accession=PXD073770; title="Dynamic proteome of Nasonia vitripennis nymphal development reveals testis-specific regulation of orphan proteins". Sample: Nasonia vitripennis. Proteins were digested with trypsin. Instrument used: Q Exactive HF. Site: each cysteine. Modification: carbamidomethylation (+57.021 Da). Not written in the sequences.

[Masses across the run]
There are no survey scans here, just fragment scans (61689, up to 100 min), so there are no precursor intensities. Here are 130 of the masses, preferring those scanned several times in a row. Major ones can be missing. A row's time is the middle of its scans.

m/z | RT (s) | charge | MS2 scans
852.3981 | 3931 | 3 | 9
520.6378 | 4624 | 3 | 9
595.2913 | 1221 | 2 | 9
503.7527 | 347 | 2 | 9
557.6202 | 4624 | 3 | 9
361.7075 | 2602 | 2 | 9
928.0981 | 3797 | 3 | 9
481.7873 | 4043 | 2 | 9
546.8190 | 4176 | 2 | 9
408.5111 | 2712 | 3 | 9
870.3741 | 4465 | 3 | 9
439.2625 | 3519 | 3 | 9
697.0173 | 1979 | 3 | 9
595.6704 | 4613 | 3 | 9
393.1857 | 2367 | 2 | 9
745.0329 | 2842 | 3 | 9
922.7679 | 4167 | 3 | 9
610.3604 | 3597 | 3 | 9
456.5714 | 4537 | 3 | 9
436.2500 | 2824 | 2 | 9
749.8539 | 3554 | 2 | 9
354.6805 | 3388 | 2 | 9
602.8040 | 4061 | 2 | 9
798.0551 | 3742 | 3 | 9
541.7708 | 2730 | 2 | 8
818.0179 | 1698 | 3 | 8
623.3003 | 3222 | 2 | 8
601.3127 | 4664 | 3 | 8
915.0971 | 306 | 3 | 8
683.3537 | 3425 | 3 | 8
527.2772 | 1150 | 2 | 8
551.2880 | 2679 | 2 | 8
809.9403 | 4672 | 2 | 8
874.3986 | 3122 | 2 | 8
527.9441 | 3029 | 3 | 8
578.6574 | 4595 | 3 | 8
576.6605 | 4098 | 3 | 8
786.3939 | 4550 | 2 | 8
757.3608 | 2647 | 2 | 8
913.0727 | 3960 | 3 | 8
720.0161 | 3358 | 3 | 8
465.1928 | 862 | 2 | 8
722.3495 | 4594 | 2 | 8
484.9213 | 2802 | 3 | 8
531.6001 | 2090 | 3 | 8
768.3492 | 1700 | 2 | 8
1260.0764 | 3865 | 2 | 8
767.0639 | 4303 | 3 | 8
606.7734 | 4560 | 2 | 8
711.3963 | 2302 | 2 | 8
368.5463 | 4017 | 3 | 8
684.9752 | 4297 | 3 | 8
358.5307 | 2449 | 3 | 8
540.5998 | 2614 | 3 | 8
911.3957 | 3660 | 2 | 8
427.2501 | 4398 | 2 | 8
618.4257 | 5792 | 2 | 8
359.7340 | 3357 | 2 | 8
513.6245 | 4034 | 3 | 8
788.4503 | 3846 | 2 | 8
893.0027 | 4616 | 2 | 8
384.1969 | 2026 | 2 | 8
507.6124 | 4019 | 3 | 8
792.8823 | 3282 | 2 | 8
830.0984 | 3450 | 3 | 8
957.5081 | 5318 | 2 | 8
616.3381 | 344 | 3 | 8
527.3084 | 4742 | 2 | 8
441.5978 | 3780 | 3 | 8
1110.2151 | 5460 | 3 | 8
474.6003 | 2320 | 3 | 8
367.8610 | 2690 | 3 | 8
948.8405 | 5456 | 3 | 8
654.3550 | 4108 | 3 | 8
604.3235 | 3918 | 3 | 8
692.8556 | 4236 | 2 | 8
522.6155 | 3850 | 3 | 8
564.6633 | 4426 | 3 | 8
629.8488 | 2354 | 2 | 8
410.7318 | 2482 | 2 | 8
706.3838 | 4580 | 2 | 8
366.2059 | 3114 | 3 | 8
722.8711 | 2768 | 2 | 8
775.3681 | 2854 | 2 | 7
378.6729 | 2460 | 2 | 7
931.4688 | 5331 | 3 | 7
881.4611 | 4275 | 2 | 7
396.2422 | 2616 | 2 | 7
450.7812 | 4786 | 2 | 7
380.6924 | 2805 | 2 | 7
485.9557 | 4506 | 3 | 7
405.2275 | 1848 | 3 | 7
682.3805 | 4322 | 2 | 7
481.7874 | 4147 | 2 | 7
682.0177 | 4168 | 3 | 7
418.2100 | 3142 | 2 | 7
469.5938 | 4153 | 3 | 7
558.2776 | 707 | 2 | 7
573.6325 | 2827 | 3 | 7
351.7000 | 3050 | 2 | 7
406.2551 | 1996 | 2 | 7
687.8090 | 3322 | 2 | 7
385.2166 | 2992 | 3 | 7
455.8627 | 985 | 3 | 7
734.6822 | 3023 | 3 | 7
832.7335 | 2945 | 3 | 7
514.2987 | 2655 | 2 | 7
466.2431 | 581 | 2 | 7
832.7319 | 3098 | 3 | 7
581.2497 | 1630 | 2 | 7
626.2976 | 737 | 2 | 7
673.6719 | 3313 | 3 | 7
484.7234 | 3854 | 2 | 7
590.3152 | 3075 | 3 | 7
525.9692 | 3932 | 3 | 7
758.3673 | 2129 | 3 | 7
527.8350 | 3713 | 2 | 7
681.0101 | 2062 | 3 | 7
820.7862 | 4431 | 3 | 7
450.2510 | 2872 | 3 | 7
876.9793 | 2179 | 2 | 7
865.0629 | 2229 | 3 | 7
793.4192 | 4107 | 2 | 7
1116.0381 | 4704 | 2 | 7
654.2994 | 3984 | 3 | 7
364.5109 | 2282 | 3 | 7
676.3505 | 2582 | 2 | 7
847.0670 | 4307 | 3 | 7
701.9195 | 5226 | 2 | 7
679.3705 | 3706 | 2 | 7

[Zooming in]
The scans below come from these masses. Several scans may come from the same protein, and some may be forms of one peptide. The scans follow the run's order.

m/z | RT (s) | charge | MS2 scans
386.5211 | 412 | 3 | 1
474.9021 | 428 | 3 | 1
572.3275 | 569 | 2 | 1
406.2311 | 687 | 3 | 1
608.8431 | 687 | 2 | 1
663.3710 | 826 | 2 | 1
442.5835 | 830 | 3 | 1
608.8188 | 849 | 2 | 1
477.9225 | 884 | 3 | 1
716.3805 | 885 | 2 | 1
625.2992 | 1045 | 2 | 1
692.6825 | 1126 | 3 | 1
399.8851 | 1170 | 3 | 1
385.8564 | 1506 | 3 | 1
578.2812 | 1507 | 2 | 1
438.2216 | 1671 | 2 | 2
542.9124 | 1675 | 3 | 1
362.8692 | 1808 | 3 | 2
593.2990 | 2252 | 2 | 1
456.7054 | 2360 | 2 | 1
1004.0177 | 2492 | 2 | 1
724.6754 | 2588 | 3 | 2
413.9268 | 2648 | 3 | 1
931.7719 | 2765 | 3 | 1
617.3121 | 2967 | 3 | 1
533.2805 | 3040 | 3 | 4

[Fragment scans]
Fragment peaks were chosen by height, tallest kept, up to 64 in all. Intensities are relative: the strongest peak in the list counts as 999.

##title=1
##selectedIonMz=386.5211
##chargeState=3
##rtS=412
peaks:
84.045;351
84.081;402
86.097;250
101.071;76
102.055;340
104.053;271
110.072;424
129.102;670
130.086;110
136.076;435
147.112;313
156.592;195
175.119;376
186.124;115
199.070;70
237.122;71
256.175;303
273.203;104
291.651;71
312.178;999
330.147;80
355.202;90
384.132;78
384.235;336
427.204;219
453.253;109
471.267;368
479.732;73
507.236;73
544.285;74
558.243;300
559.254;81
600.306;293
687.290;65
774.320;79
Peak identities:
175.119	y1
312.178	y2
156.592	y2^2
427.204	y3
558.243	y4
687.290	y5
774.320	y6
256.175	b2
384.235	b3
471.267	b4
600.306	b5
453.253	b4-18
291.651	b5-18^2
384.132	MDH internal
84.045	imm E-18
101.071	imm Q
102.055	imm E
104.053	imm M
110.072	imm H
Putative peptide: RVQSEMDHR
Certainty: very high

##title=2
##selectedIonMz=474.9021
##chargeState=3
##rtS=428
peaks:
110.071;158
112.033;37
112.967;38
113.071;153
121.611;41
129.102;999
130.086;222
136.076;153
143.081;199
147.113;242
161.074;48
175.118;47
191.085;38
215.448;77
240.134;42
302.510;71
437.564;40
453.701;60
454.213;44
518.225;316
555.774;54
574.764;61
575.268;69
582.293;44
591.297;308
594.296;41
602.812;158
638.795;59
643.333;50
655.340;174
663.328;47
Peak identities:
147.113	y1
602.812	y9^2
453.701	b7^2
518.225	b8^2
574.764	b9^2
638.795	b10^2
129.102	y1-18
130.086	y1-17
594.296	y9-17^2
191.085	a2
110.071	imm H
575.268	b9^2 isotope
Putative peptide: SMHRHEQELQK
Certainty: very high

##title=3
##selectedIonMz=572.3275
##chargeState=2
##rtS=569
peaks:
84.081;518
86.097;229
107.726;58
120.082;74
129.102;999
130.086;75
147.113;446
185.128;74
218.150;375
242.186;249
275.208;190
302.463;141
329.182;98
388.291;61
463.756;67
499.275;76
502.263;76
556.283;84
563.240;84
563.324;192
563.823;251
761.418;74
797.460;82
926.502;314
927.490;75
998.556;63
Peak identities: none made
Putative peptide: no reliable match

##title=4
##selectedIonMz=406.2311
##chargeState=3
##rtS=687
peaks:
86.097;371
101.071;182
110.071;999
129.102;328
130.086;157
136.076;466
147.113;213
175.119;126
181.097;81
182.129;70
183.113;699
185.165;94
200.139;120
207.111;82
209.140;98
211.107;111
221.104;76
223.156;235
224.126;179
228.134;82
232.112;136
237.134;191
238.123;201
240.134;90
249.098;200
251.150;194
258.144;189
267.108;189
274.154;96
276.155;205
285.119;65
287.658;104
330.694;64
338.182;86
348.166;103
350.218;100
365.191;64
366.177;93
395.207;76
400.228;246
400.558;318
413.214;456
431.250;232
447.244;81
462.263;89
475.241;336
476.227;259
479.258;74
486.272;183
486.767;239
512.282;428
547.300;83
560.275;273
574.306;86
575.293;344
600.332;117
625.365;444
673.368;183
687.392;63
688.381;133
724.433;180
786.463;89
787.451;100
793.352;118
Peak identities:
147.113	y1
276.155	y2
413.214	y3
207.111	y3^2
512.282	y4
625.365	y5
724.433	y6
431.250	y7^2
228.134	b2
129.102	y1-18
130.086	y1-17
258.144	y2-18
395.207	y3-18
486.272	y8-18^2
486.767	y8-17^2
211.107	b2-17
338.182	b3-18
475.241	b4-18
476.227	b4-17
238.123	b4-18^2
574.306	b5-18
575.293	b5-17
287.658	b5-18^2
687.392	b6-18
688.381	b6-17
786.463	b7-18
787.451	b7-17
462.263	b8-18^2
101.071	a1
200.139	a2
400.228	precursor-18^3
400.558	precursor-17^3
209.140	HV-28 internal
237.134	HV internal
249.098	HE-18 internal
267.108	HE internal
348.166	VHE-18 internal
350.218	HVI internal
365.191	VQH internal
366.177	VHE internal
479.258	IVHE internal
86.097	imm L/I
110.071	imm H
Putative peptide: QVQHVIVHEK
Certainty: very high

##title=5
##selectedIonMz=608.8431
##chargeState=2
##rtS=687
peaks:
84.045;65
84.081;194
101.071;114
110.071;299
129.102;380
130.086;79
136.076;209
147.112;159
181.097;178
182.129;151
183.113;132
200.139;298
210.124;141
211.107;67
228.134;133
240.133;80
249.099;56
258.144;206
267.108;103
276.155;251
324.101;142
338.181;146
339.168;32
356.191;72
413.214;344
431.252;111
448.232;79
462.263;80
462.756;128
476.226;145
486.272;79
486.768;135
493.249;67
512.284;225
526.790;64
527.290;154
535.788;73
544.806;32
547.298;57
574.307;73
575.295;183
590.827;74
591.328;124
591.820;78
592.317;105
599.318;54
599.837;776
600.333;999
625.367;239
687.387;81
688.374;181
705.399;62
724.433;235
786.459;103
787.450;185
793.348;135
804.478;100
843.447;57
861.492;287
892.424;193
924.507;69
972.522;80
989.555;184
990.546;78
The same neutral mass as scan 4, at another charge and at about the same time. Recurring here: that scan's b2, y1, y2, y3, y4, y5, y6 and y7^2.
Peak identities:
147.112	y1
276.155	y2
413.214	y3
512.284	y4
625.367	y5
724.433	y6
861.492	y7
431.252	y7^2
989.555	y8
544.806	y9^2
228.134	b2
356.191	b3
493.249	b4
592.317	b5
705.399	b6
804.478	b7
535.788	b9^2
129.102	y1-18
130.086	y1-17
258.144	y2-18
972.522	y8-17
486.272	y8-18^2
486.768	y8-17^2
210.124	b2-18
211.107	b2-17
338.181	b3-18
339.168	b3-17
476.226	b4-17
574.307	b5-18
575.295	b5-17
687.387	b6-18
688.374	b6-17
786.459	b7-18
787.450	b7-17
924.507	b8-17
462.263	b8-18^2
462.756	b8-17^2
526.790	b9-18^2
101.071	a1
200.139	a2
599.837	precursor-18^2
600.333	precursor-17^2
249.099	HE-18 internal
267.108	HE internal
84.045	imm E-18
84.081	imm K-17
110.071	imm H
Putative peptide: QVQHVIVHEK
Certainty: very high

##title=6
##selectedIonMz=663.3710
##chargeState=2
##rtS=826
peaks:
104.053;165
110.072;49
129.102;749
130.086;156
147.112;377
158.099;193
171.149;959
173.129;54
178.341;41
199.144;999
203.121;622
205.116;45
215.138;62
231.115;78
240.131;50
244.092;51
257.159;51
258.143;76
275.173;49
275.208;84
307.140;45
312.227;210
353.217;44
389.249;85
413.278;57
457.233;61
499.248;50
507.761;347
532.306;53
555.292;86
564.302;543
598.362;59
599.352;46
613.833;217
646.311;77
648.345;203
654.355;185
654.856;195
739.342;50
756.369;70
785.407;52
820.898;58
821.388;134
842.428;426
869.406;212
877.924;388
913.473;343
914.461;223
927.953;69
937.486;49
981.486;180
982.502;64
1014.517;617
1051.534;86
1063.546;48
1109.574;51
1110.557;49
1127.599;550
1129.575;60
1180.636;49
Peak identities:
147.112	y1
275.208	y2
389.249	y3
648.345	y5
785.407	y6
842.428	y7
913.473	y8
457.233	y8^2
1014.517	y9
507.761	y9^2
1127.599	y10
564.302	y10^2
613.833	y11^2
199.144	b2
312.227	b3
413.278	b4
937.486	b9
1051.534	b10
129.102	y1-18
130.086	y1-17
499.248	y9-17^2
1109.574	y10-18
1110.557	y10-17
555.292	y10-18^2
171.149	a2
654.355	precursor-18^2
654.856	precursor-17^2
215.138	LT internal
110.072	imm H
Putative peptide: VVLTAGHCVNKK
Certainty: very high

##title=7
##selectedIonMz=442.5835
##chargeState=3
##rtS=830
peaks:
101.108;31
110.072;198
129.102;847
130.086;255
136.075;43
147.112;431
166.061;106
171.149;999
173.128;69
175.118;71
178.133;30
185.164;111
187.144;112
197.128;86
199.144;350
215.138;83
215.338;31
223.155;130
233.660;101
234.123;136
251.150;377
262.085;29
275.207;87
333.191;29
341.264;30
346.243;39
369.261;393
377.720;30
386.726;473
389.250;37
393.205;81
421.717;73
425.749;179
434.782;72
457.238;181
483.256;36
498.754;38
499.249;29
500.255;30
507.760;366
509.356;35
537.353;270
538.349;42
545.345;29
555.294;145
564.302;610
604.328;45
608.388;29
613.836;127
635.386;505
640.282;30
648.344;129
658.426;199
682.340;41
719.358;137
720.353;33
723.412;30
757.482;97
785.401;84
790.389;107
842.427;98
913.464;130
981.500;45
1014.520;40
Same neutral mass as scan 6, at another charge and at about the same time. Recurring here: scan 6's y6, y7, y8, y8^2, y9, y9^2, y10^2 and y11^2.
Peak identities:
147.112	y1
275.207	y2
389.250	y3
648.344	y5
785.401	y6
393.205	y6^2
842.427	y7
421.717	y7^2
913.464	y8
457.238	y8^2
1014.520	y9
507.760	y9^2
564.302	y10^2
613.836	y11^2
199.144	b2
129.102	y1-18
130.086	y1-17
498.754	y9-18^2
499.249	y9-17^2
555.294	y10-18^2
171.149	a2
187.144	LT-28 internal
197.128	LT-18 internal
215.138	LT internal
101.108	imm K
110.072	imm H
Putative peptide: VVLTAGHCVNKK
Certainty: very high

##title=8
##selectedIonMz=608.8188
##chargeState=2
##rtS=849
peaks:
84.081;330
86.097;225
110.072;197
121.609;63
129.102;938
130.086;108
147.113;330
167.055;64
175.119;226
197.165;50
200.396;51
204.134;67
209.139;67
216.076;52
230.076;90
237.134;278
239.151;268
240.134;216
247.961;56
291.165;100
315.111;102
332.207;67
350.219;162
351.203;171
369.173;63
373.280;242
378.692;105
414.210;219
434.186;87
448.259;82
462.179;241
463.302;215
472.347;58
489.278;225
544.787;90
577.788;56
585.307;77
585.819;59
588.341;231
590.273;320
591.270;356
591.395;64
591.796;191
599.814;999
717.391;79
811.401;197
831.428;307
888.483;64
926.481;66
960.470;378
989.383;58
Peak identities:
175.119	y1
489.278	y4
588.341	y5
717.391	y6
831.428	y7
960.470	y8
544.787	y9^2
239.151	b2-18
240.134	b2-17
369.173	b3-17
599.814	precursor-18^2
84.081	imm K-17
86.097	imm L/I
Putative peptide: QKENEVSNLR
Certainty: very high

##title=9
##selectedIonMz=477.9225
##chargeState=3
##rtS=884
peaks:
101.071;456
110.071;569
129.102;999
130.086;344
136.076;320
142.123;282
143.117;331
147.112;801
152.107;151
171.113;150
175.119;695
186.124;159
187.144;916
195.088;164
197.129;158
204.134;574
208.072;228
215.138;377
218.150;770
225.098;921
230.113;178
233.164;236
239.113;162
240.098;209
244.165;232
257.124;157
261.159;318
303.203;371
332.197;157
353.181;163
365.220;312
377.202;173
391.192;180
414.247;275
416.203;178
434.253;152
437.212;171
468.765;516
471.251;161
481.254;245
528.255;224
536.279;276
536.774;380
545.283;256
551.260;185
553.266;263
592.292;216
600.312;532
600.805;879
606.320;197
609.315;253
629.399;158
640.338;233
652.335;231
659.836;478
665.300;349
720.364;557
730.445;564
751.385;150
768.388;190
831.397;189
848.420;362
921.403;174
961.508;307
Peak identities:
175.119	y1
606.320	y5
720.364	y6
848.420	y7
961.508	y8
481.254	y8^2
545.283	y9^2
609.315	y10^2
659.836	y11^2
215.138	b2
471.251	b4
831.397	y7-17
416.203	y7-17^2
536.279	y9-18^2
536.774	y9-17^2
600.312	y10-18^2
600.805	y10-17^2
197.129	b2-18
187.144	a2
101.071	imm Q
Putative peptide: LTQQLQNESSKR
Certainty: very high

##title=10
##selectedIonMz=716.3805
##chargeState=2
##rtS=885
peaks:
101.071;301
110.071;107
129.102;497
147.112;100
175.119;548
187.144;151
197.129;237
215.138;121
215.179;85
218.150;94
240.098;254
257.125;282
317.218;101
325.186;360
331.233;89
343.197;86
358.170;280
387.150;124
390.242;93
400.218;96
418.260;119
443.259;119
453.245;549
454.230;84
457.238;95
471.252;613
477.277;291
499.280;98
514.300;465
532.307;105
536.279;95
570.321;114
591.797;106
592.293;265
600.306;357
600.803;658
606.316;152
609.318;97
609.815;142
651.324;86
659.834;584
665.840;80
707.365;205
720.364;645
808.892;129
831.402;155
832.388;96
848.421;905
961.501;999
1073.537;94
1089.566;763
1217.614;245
The same neutral mass as scan 9, at another charge and at about the same time. Shared peaks include that scan's b4, y1, y5, y6, y7, y8, y10^2 and y11^2.
Peak identities:
175.119	y1
390.242	y3
477.277	y4
606.316	y5
720.364	y6
848.421	y7
961.501	y8
1089.566	y9
1217.614	y10
609.318	y10^2
659.834	y11^2
215.138	b2
343.197	b3
471.252	b4
831.402	y7-17
536.279	y9-18^2
600.306	y10-18^2
600.803	y10-17^2
651.324	y11-17^2
197.129	b2-18
325.186	b3-18
453.245	b4-18
454.230	b4-17
187.144	a2
443.259	a4
707.365	precursor-18^2
257.125	QQ internal
358.170	TQQ internal
101.071	imm Q
609.815	y10^2 isotope
Putative peptide: LTQQLQNESSKR
Certainty: very high

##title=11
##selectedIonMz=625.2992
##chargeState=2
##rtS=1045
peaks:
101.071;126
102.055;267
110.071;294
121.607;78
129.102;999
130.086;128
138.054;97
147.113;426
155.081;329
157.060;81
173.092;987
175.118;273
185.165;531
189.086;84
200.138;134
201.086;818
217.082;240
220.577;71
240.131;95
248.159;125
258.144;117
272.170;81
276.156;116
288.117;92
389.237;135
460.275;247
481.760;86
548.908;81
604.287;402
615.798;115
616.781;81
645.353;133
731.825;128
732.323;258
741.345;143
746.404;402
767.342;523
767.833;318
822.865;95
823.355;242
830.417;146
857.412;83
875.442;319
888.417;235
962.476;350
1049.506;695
Peak identities:
147.113	y1
276.156	y2
389.237	y3
460.275	y4
645.353	y6
746.404	y7
875.442	y8
962.476	y9
1049.506	y10
201.086	b2
288.117	b3
129.102	y1-18
130.086	y1-17
258.144	y2-18
173.092	a2
616.781	precursor-17^2
189.086	ES-28 internal
217.082	ES internal
102.055	imm E
Putative peptide: AESSETNAALEK
Certainty: very high

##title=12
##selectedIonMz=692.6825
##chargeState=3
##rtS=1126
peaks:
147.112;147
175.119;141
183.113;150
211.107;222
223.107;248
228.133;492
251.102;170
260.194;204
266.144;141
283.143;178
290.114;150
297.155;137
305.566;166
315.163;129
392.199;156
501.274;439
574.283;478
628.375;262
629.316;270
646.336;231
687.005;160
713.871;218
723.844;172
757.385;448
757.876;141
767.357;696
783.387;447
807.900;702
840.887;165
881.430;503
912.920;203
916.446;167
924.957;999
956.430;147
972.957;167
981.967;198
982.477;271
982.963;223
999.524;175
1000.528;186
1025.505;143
Peak identities:
147.112	y1
260.194	y2
646.336	y6
783.387	y7
392.199	y7^2
713.871	y13^2
757.385	y14^2
807.900	y15^2
881.430	y16^2
924.957	y17^2
981.967	y18^2
228.133	b2
315.163	b3
629.316	y6-17
916.446	y17-17^2
972.957	y18-18^2
211.107	b2-17
297.155	b3-18
687.005	precursor-17^3
982.477	y18^2 isotope
Putative peptide: INSFTSSAKDNKHGEAELK
Certainty: very high

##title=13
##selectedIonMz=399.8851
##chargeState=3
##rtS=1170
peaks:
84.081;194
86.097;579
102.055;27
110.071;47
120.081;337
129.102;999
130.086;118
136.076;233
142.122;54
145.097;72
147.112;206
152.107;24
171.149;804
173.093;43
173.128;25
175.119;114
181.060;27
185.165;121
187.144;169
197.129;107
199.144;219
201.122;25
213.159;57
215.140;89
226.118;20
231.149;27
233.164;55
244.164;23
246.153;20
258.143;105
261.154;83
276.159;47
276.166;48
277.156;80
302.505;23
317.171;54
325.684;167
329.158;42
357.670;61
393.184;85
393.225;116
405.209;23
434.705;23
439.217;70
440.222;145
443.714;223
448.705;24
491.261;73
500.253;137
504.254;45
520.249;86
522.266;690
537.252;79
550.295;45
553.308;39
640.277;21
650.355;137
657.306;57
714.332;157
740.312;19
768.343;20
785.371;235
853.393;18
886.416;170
Relative to scan 6, this peptide measures about 128.09 Da lighter. The peaks in common include that scan's b2 and y1. Shifted by that mass: scan 6's y3 to 261.154 (y2 here), y5 to 520.249 (y4 here), y6 to 657.306 (y5 here), y7 to 714.332 (y6 here), y8 to 785.371 (y7 here).
Peak identities:
147.112	y1
261.154	y2
520.249	y4
657.306	y5
329.158	y5^2
714.332	y6
357.670	y6^2
785.371	y7
393.184	y7^2
886.416	y8
443.714	y8^2
500.253	y9^2
199.144	b2
129.102	y1-18
130.086	y1-17
640.277	y5-17
768.343	y7-17
434.705	y8-18^2
171.149	a2
145.097	TA-28 internal
173.093	TA internal
185.165	VL-28 internal
187.144	LT-28 internal
197.129	LT-18 internal
213.159	VL internal
215.140	LT internal
84.081	imm K-17
86.097	imm L/I
110.071	imm H
Putative peptide: VVLTAGHCVNK
Certainty: very high

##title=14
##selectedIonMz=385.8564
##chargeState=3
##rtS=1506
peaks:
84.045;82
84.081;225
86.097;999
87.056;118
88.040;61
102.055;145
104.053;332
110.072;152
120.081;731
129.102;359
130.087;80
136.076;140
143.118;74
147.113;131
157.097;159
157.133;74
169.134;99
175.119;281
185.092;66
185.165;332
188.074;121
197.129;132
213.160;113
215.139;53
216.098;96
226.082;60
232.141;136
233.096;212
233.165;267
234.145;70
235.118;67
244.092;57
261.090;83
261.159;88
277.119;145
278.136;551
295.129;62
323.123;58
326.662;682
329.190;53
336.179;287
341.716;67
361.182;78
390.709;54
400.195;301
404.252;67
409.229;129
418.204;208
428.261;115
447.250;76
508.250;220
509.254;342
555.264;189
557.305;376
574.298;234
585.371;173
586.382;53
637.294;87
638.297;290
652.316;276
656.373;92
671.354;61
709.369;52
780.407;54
Peak identities:
175.119	y1
418.204	y3
555.264	y4
278.136	y4^2
652.316	y5
326.662	y5^2
400.195	y6^2
244.092	b2
226.082	b2-18
87.056	a1
216.098	a2
233.165	IF-28 internal
235.118	PH internal
261.159	IF internal
84.045	imm E-18
86.097	imm L/I
88.040	imm D
102.055	imm E
110.072	imm H
120.081	imm F
Putative peptide: NEIFPHQDR
Certainty: very high
Looks chimeric with: IVEVGPR [z=2] - b2 213.160, y3 329.190, y4 428.261, y5 557.305, y6 656.373

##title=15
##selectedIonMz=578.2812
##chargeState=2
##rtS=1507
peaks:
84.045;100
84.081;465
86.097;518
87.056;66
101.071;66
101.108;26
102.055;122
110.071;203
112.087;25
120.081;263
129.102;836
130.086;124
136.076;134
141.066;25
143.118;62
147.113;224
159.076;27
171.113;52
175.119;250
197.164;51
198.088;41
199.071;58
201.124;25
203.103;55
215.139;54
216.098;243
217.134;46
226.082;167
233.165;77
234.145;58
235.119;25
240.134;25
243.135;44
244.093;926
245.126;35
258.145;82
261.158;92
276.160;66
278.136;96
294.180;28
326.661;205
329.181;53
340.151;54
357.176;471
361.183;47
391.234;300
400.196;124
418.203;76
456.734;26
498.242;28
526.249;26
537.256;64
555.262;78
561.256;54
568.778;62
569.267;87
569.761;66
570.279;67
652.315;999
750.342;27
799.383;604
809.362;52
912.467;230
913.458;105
The same neutral mass as scan 14, in a different charge state and at about the same time. Shared peaks include scan 14's b2, y1, y3, y4, y4^2, y5, y5^2 and y6^2.
Peak identities:
175.119	y1
418.203	y3
555.262	y4
278.136	y4^2
652.315	y5
326.661	y5^2
799.383	y6
400.196	y6^2
912.467	y7
456.734	y7^2
244.093	b2
357.176	b3
537.256	y4-18
226.082	b2-18
340.151	b3-17
87.056	a1
216.098	a2
329.181	a3
569.761	precursor-17^2
215.139	EI-28 internal
217.134	FP-28 internal
233.165	IF-28 internal
235.119	PH internal
243.135	EI internal
245.126	FP internal
261.158	IF internal
84.045	imm E-18
86.097	imm L/I
101.071	imm Q
102.055	imm E
110.071	imm H
112.087	imm R-17
120.081	imm F
Putative peptide: NEIFPHQDR
Certainty: very high

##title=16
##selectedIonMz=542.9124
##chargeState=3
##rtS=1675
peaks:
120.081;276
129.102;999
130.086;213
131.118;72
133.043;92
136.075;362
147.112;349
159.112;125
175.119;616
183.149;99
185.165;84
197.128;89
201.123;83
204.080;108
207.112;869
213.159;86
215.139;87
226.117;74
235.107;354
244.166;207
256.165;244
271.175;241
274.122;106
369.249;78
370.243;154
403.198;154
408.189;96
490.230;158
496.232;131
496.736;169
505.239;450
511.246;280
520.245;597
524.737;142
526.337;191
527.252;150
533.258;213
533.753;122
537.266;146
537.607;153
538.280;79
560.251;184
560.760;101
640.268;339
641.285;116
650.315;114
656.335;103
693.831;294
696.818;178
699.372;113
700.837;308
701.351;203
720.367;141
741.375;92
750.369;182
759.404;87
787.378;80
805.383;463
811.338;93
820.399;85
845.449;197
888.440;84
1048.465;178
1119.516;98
Peak identities:
147.112	y1
408.189	y3
805.383	y7
403.198	y7^2
496.232	y9^2
1048.465	y10
524.737	y10^2
1119.516	y11
560.251	y11^2
640.268	y12^2
696.818	y13^2
235.107	b2
129.102	y1-18
130.086	y1-17
787.378	y7-18
207.112	a2
120.081	imm F
133.043	imm C(cam)
Putative peptide: SFICAGGEPGKDTCK
Certainty: very high

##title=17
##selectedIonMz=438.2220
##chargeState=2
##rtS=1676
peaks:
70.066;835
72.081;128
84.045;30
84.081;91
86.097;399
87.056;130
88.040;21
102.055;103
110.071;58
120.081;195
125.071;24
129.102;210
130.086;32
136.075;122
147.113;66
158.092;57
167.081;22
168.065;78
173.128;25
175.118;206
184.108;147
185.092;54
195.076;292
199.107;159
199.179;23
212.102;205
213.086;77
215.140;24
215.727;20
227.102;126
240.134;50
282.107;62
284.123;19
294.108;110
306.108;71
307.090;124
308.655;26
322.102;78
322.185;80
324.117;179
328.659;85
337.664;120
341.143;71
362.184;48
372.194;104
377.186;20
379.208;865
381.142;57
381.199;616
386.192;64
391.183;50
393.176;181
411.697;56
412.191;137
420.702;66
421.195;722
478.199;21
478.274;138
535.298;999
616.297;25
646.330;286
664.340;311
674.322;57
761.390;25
Peak identities:
175.118	y1
322.185	y2
379.208	y3
478.274	y4
535.298	y5
664.340	y6
761.390	y7
381.199	y7^2
212.102	b2
341.143	b3
158.092	y1-17
362.184	y3-17
646.330	y6-18
372.194	y7-18^2
195.076	b2-17
324.117	b3-17
381.142	b4-17
87.056	a1
184.108	a2
199.107	PE-28 internal
227.102	PE internal
284.123	PEG internal
70.066	imm P
72.081	imm V
84.045	imm E-18
102.055	imm E
120.081	imm F
Putative peptide: NPEGVGFR
Certainty: very high

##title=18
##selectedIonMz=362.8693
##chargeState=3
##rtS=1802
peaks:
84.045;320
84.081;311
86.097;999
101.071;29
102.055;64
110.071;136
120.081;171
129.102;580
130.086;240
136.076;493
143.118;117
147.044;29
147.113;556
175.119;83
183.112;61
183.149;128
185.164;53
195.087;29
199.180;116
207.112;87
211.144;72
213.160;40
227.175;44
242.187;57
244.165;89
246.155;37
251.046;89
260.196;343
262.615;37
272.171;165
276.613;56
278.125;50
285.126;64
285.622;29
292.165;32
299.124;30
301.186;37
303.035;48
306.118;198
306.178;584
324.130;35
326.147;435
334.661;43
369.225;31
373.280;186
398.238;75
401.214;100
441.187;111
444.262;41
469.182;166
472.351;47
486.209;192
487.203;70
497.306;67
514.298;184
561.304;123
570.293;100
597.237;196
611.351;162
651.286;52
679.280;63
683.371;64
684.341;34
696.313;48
Peak identities:
147.113	y1
260.196	y2
373.280	y3
472.351	y4
324.130	b3
129.102	y1-18
130.086	y1-17
242.187	y2-18
306.118	b3-18
469.182	b4-18
597.237	b5-18
299.124	b5-18^2
696.313	b6-18
102.055	a1
185.164	VI-28 internal
195.087	GH internal
199.180	IL-28 internal
213.160	VI internal
227.175	IL internal
486.209	GHYQ internal
84.045	imm E-18
84.081	imm K-17
86.097	imm L/I
101.071	imm Q
110.071	imm H
136.076	imm Y
Putative peptide: EGHYQVILK
Certainty: very high

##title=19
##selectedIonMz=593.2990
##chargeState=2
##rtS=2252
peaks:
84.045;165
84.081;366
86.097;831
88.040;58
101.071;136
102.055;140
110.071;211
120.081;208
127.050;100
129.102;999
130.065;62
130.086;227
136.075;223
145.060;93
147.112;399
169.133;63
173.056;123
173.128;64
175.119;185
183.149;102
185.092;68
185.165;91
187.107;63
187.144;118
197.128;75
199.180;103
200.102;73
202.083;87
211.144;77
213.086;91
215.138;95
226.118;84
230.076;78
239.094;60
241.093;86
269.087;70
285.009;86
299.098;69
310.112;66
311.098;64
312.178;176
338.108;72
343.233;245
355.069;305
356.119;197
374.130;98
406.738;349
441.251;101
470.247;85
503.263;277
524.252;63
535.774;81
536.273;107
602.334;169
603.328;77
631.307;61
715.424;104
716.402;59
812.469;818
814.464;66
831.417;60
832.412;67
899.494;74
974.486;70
Peak identities:
147.112	y1
343.233	y3
503.263	y4
602.334	y5
812.469	y7
406.738	y7^2
899.494	y8
173.056	b2
230.076	b3
374.130	b5
129.102	y1-18
130.086	y1-17
441.251	y8-18^2
470.247	y9-17^2
269.087	b4-18
356.119	b5-18
145.060	a2
202.083	a3
169.133	PV-28 internal
183.149	PL-28 internal
185.092	SP internal
197.128	PV internal
211.144	PL internal
84.081	imm K-17
86.097	imm L/I
88.040	imm D
Putative peptide: GDGGSPLVCPVK
Certainty: very high

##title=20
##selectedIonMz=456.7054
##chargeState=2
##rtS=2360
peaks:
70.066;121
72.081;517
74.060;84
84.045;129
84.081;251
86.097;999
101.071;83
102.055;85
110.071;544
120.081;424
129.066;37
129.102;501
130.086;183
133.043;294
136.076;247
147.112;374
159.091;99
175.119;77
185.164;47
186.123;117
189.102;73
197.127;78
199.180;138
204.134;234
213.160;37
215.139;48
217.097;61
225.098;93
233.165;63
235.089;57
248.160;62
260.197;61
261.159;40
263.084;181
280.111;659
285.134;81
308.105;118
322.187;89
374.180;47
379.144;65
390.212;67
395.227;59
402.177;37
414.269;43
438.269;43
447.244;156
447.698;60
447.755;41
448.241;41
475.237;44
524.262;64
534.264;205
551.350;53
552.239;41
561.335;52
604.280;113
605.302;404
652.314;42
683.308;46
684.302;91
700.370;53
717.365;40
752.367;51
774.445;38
Peak identities:
147.112	y1
204.134	y2
390.212	y3
534.264	y5
605.302	y6
752.367	y7
308.105	b2
379.144	b3
129.102	y1-18
130.086	y1-17
186.123	y2-18
133.043	a1
280.111	a2
447.698	precursor-18^2
402.177	ASGW internal
84.081	imm K-17
120.081	imm F
159.091	imm W
Putative peptide: CFASGWGK
Certainty: very high
Looks chimeric with: GRNFELVLYKK [z=3] - y3 438.269, b4 475.237, y4 551.350, b5 604.280, b6 717.365

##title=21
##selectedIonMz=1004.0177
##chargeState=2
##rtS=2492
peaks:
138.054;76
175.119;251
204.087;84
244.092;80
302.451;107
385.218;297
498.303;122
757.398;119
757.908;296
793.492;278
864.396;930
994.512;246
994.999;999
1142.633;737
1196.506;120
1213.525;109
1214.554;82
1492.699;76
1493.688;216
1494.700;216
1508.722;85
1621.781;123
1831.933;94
Peak identities:
175.119	y1
864.396	y7
1213.525	y10
1508.722	y13
385.218	b3
498.303	b4
793.492	b7
1142.633	b10
1196.506	y10-17
994.512	precursor-18^2
994.999	precursor-17^2
Putative peptide: RVELPVVPHDSCQNSLR selected as M+1
Certainty: high

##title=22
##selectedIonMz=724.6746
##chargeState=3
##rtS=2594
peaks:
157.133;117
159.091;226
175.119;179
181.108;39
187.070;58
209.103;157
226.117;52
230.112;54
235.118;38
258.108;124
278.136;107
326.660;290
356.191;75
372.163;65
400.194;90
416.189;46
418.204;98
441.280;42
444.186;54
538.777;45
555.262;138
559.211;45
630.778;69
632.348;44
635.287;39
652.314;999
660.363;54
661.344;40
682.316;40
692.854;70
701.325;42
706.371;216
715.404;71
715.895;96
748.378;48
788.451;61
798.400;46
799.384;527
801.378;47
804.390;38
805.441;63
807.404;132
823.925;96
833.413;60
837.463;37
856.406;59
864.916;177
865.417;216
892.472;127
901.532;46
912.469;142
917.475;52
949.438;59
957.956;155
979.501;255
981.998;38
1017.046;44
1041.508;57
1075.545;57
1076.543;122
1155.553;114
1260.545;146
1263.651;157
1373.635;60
Relative to scan 15, this peptide measures about 1016.45 Da heavier. Recurring here: that scan's y3, y4, y4^2, y5, y5^2, y6, y6^2 and y7. Moved by the same mass: that scan's b2 to 1260.545 (b11 here), b3 to 1373.635 (b12 here).
Peak identities:
175.119	y1
418.204	y3
555.262	y4
278.136	y4^2
652.314	y5
326.660	y5^2
799.384	y6
400.194	y6^2
912.469	y7
1041.508	y8
1155.553	y9
692.854	y11^2
807.404	y13^2
864.916	y14^2
957.956	y15^2
258.108	b3
444.186	b4
559.211	b5
1260.545	b11
630.778	b11^2
1373.635	b12
635.287	y5-17
798.400	y13-18^2
856.406	y14-17^2
949.438	y15-17^2
230.112	a3
416.189	a4
187.070	GE internal
235.118	PH internal
159.091	imm W
865.417	y14^2 isotope
Putative peptide: AGEWDTQTKNEIFPHQDR
Certainty: very high

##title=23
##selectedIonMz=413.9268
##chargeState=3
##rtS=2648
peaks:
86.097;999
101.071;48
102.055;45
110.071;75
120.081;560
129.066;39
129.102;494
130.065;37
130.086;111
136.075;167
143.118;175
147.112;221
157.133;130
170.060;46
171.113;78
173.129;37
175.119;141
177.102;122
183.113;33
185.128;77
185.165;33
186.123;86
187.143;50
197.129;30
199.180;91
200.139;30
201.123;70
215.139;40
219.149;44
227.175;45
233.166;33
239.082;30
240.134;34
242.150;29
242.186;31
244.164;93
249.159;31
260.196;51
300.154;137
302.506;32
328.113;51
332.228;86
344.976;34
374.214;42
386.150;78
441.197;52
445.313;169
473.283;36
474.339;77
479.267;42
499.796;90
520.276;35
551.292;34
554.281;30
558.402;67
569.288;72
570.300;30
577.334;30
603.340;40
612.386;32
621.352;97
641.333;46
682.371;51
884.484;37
Peak identities:
147.112	y1
332.228	y3
445.313	y4
499.796	y9^2
242.186	b2
569.288	b5
682.371	b6
129.102	y1-18
130.086	y1-17
328.113	PDD internal
441.197	LPDD internal
554.281	PDDLL internal
86.097	imm L/I
Putative peptide: KLPDDLLLGKK
Certainty: very high

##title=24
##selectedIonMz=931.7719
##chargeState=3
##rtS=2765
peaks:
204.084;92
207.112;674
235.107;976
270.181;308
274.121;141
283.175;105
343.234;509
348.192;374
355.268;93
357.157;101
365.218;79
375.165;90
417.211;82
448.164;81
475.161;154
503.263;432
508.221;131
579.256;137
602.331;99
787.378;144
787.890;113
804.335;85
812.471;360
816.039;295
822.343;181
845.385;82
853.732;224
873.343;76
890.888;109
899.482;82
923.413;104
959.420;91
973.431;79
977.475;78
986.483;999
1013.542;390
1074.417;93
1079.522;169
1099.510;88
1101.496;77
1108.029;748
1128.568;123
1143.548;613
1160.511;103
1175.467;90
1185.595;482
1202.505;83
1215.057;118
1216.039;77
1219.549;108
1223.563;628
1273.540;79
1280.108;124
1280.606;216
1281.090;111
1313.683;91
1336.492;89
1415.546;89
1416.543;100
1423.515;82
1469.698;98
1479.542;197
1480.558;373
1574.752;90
Against scan 16, this peptide measures about 1166.58 Da heavier. Recurring here: scan 16's b2. Shifted by that mass, divided by the ion's charge: scan 16's y1 to 1313.683 (y13 here), y3 to 1574.752 (y15 here), y7^2 to 986.483 (y19^2 here), y9^2 to 1079.522 (y21^2 here), y10^2 to 1108.029 (y22^2 here).
Peak identities:
343.234	y3
503.263	y4
602.331	y5
812.471	y7
1013.542	y10
1128.568	y11
1185.595	y12
1313.683	y13
1574.752	y15
787.890	y15^2
986.483	y19^2
1079.522	y21^2
1108.029	y22^2
1143.548	y23^2
1223.563	y24^2
816.039	y24^3
1280.108	y25^2
853.732	y25^3
235.107	b2
348.192	b3
508.221	b4
579.256	b5
822.343	b8
1219.549	b12
890.888	b17^2
977.475	y19-18^2
1099.510	y22-17^2
1215.057	y24-17^2
804.335	b8-18
1202.505	b12-17
207.112	a2
274.121	IC internal
283.175	PGK internal
357.157	VCP internal
1280.606	y25^2 isotope
Putative peptide: SFICAGGEPGKDTCKGDGGSPLVCPVK
Certainty: very high
Looks chimeric with: VGLIGSCTNSSYEDM[Oxidation]GR [z=2] - b3 270.181, y7 873.343, y9 1074.417, y10 1175.467, y13 1479.542

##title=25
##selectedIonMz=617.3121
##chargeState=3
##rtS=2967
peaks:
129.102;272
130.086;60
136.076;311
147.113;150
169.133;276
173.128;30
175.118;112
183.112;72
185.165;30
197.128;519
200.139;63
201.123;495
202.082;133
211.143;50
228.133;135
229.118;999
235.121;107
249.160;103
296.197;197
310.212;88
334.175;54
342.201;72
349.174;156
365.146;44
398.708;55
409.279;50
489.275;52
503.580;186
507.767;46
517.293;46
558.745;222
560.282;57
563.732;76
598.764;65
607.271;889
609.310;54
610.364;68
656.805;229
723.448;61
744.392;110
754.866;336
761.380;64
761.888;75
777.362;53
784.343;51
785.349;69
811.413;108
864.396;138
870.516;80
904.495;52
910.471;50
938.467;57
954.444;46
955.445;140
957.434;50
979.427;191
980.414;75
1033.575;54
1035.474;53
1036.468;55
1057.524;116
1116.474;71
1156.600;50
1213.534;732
Peak identities:
175.118	y1
489.275	y4
777.362	y6
864.396	y7
979.427	y8
1116.474	y9
558.745	y9^2
1213.534	y10
607.271	y10^2
656.805	y11^2
754.866	y13^2
503.580	y13^3
811.413	y14^2
229.118	b2
342.201	b3
201.123	a2
169.133	PV-28 internal
197.128	PV internal
202.082	NS internal
211.143	LP internal
235.121	PH internal
296.197	PVV internal
310.212	LPV internal
409.279	LPVV internal
Putative peptide: VELPVVPHDSCQNSLR
Certainty: very high

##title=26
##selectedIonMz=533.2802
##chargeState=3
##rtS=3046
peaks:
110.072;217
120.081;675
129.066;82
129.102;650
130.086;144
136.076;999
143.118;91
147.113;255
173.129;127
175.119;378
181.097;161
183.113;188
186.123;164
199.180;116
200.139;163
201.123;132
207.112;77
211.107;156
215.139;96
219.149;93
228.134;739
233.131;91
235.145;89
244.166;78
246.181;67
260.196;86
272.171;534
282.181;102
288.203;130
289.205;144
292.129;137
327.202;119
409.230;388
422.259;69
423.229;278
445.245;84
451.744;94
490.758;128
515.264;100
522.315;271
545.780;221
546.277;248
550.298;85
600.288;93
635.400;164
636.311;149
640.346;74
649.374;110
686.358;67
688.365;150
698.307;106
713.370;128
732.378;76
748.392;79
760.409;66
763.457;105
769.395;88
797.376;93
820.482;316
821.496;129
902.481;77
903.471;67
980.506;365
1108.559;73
Peak identities:
175.119	y1
272.171	y2
409.230	y3
522.315	y4
635.400	y5
763.457	y7
820.482	y8
980.506	y9
490.758	y9^2
1108.559	y10
228.134	b2
327.202	b3
546.277	y10-17^2
211.107	b2-17
200.139	a2
129.066	GA internal
292.129	YQ internal
110.072	imm H
136.076	imm Y
Putative peptide: LNVYQCGGALIHPR
Certainty: very high

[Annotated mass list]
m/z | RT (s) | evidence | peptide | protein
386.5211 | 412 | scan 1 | RVQSEMDHR | Kinectin (A0A7M7LV56)
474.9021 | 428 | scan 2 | SMHRHEQELQK | Kinectin (A0A7M7LV56)
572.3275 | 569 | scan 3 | no label | -
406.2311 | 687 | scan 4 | QVQHVIVHEK | Phenoloxidase-activating factor 2 (A0A7M6ULQ6)
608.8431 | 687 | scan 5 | QVQHVIVHEK | Phenoloxidase-activating factor 2 (A0A7M6ULQ6)
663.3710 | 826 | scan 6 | VVLTAGHCVNKK | Phenoloxidase-activating factor 2 (A0A7M6ULQ6)
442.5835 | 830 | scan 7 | VVLTAGHCVNKK | Phenoloxidase-activating factor 2 (A0A7M6ULQ6)
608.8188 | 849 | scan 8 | QKENEVSNLR | Kinectin (A0A7M7LV56)
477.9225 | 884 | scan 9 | LTQQLQNESSKR | Kinectin (A0A7M7LV56)
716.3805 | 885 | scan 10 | LTQQLQNESSKR | Kinectin (A0A7M7LV56)
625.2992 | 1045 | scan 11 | AESSETNAALEK | Kinectin (A0A7M7LV56)
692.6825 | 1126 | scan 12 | INSFTSSAKDNKHGEAELK | Kinectin (A0A7M7LV56)
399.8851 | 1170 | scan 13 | VVLTAGHCVNK | Phenoloxidase-activating factor 2 (A0A7M6ULQ6)
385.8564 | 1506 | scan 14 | NEIFPHQDR | Phenoloxidase-activating factor 2 (A0A7M6ULQ6)
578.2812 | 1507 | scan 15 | NEIFPHQDR | Phenoloxidase-activating factor 2 (A0A7M6ULQ6)
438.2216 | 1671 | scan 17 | NPEGVGFR | Phenoloxidase-activating factor 2 (A0A7M6ULQ6)
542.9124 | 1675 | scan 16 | SFICAGGEPGKDTCK | Phenoloxidase-activating factor 2 (A0A7M6ULQ6)
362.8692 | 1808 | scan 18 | EGHYQVILK | Phenoloxidase-activating factor 2 (A0A7M6ULQ6)
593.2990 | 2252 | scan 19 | GDGGSPLVCPVK | Phenoloxidase-activating factor 2 (A0A7M6ULQ6)
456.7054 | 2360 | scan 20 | CFASGWGK | Phenoloxidase-activating factor 2 (A0A7M6ULQ6)
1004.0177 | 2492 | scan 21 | RVELPVVPHDSCQNSLR selected as M+1 | Phenoloxidase-activating factor 2 (A0A7M6ULQ6)
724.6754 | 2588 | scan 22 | AGEWDTQTKNEIFPHQDR | Phenoloxidase-activating factor 2 (A0A7M6ULQ6)
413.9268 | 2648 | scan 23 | KLPDDLLLGKK | Kinectin (A0A7M7LV56)
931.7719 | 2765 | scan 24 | SFICAGGEPGKDTCKGDGGSPLVCPVK | Phenoloxidase-activating factor 2 (A0A7M6ULQ6)
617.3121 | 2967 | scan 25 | VELPVVPHDSCQNSLR | Phenoloxidase-activating factor 2 (A0A7M6ULQ6)
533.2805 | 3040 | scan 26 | LNVYQCGGALIHPR | Phenoloxidase-activating factor 2 (A0A7M6ULQ6)

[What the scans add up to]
- Scans 1, 2, 8, 9, 10, 11, 12 and 23: 7 peptides of Kinectin (A0A7M7LV56). These scans cover residues 42-52, 544-552, 555-565, 579-590, 709-727, 995-1004 and 1069-1080 of its 1233 residues.
- Scans 4, 5, 6, 7, 13, 14, 15, 16, 17, 18, 19, 20, 21, 22, 24, 25 and 26: 14 peptides of Phenoloxidase-activating factor 2 (100114842, A0A7M6ULQ6). These scans cover residues 156-163, 196-221, 230-257, 299-306, 312-337 and 350-376 of its 431 residues.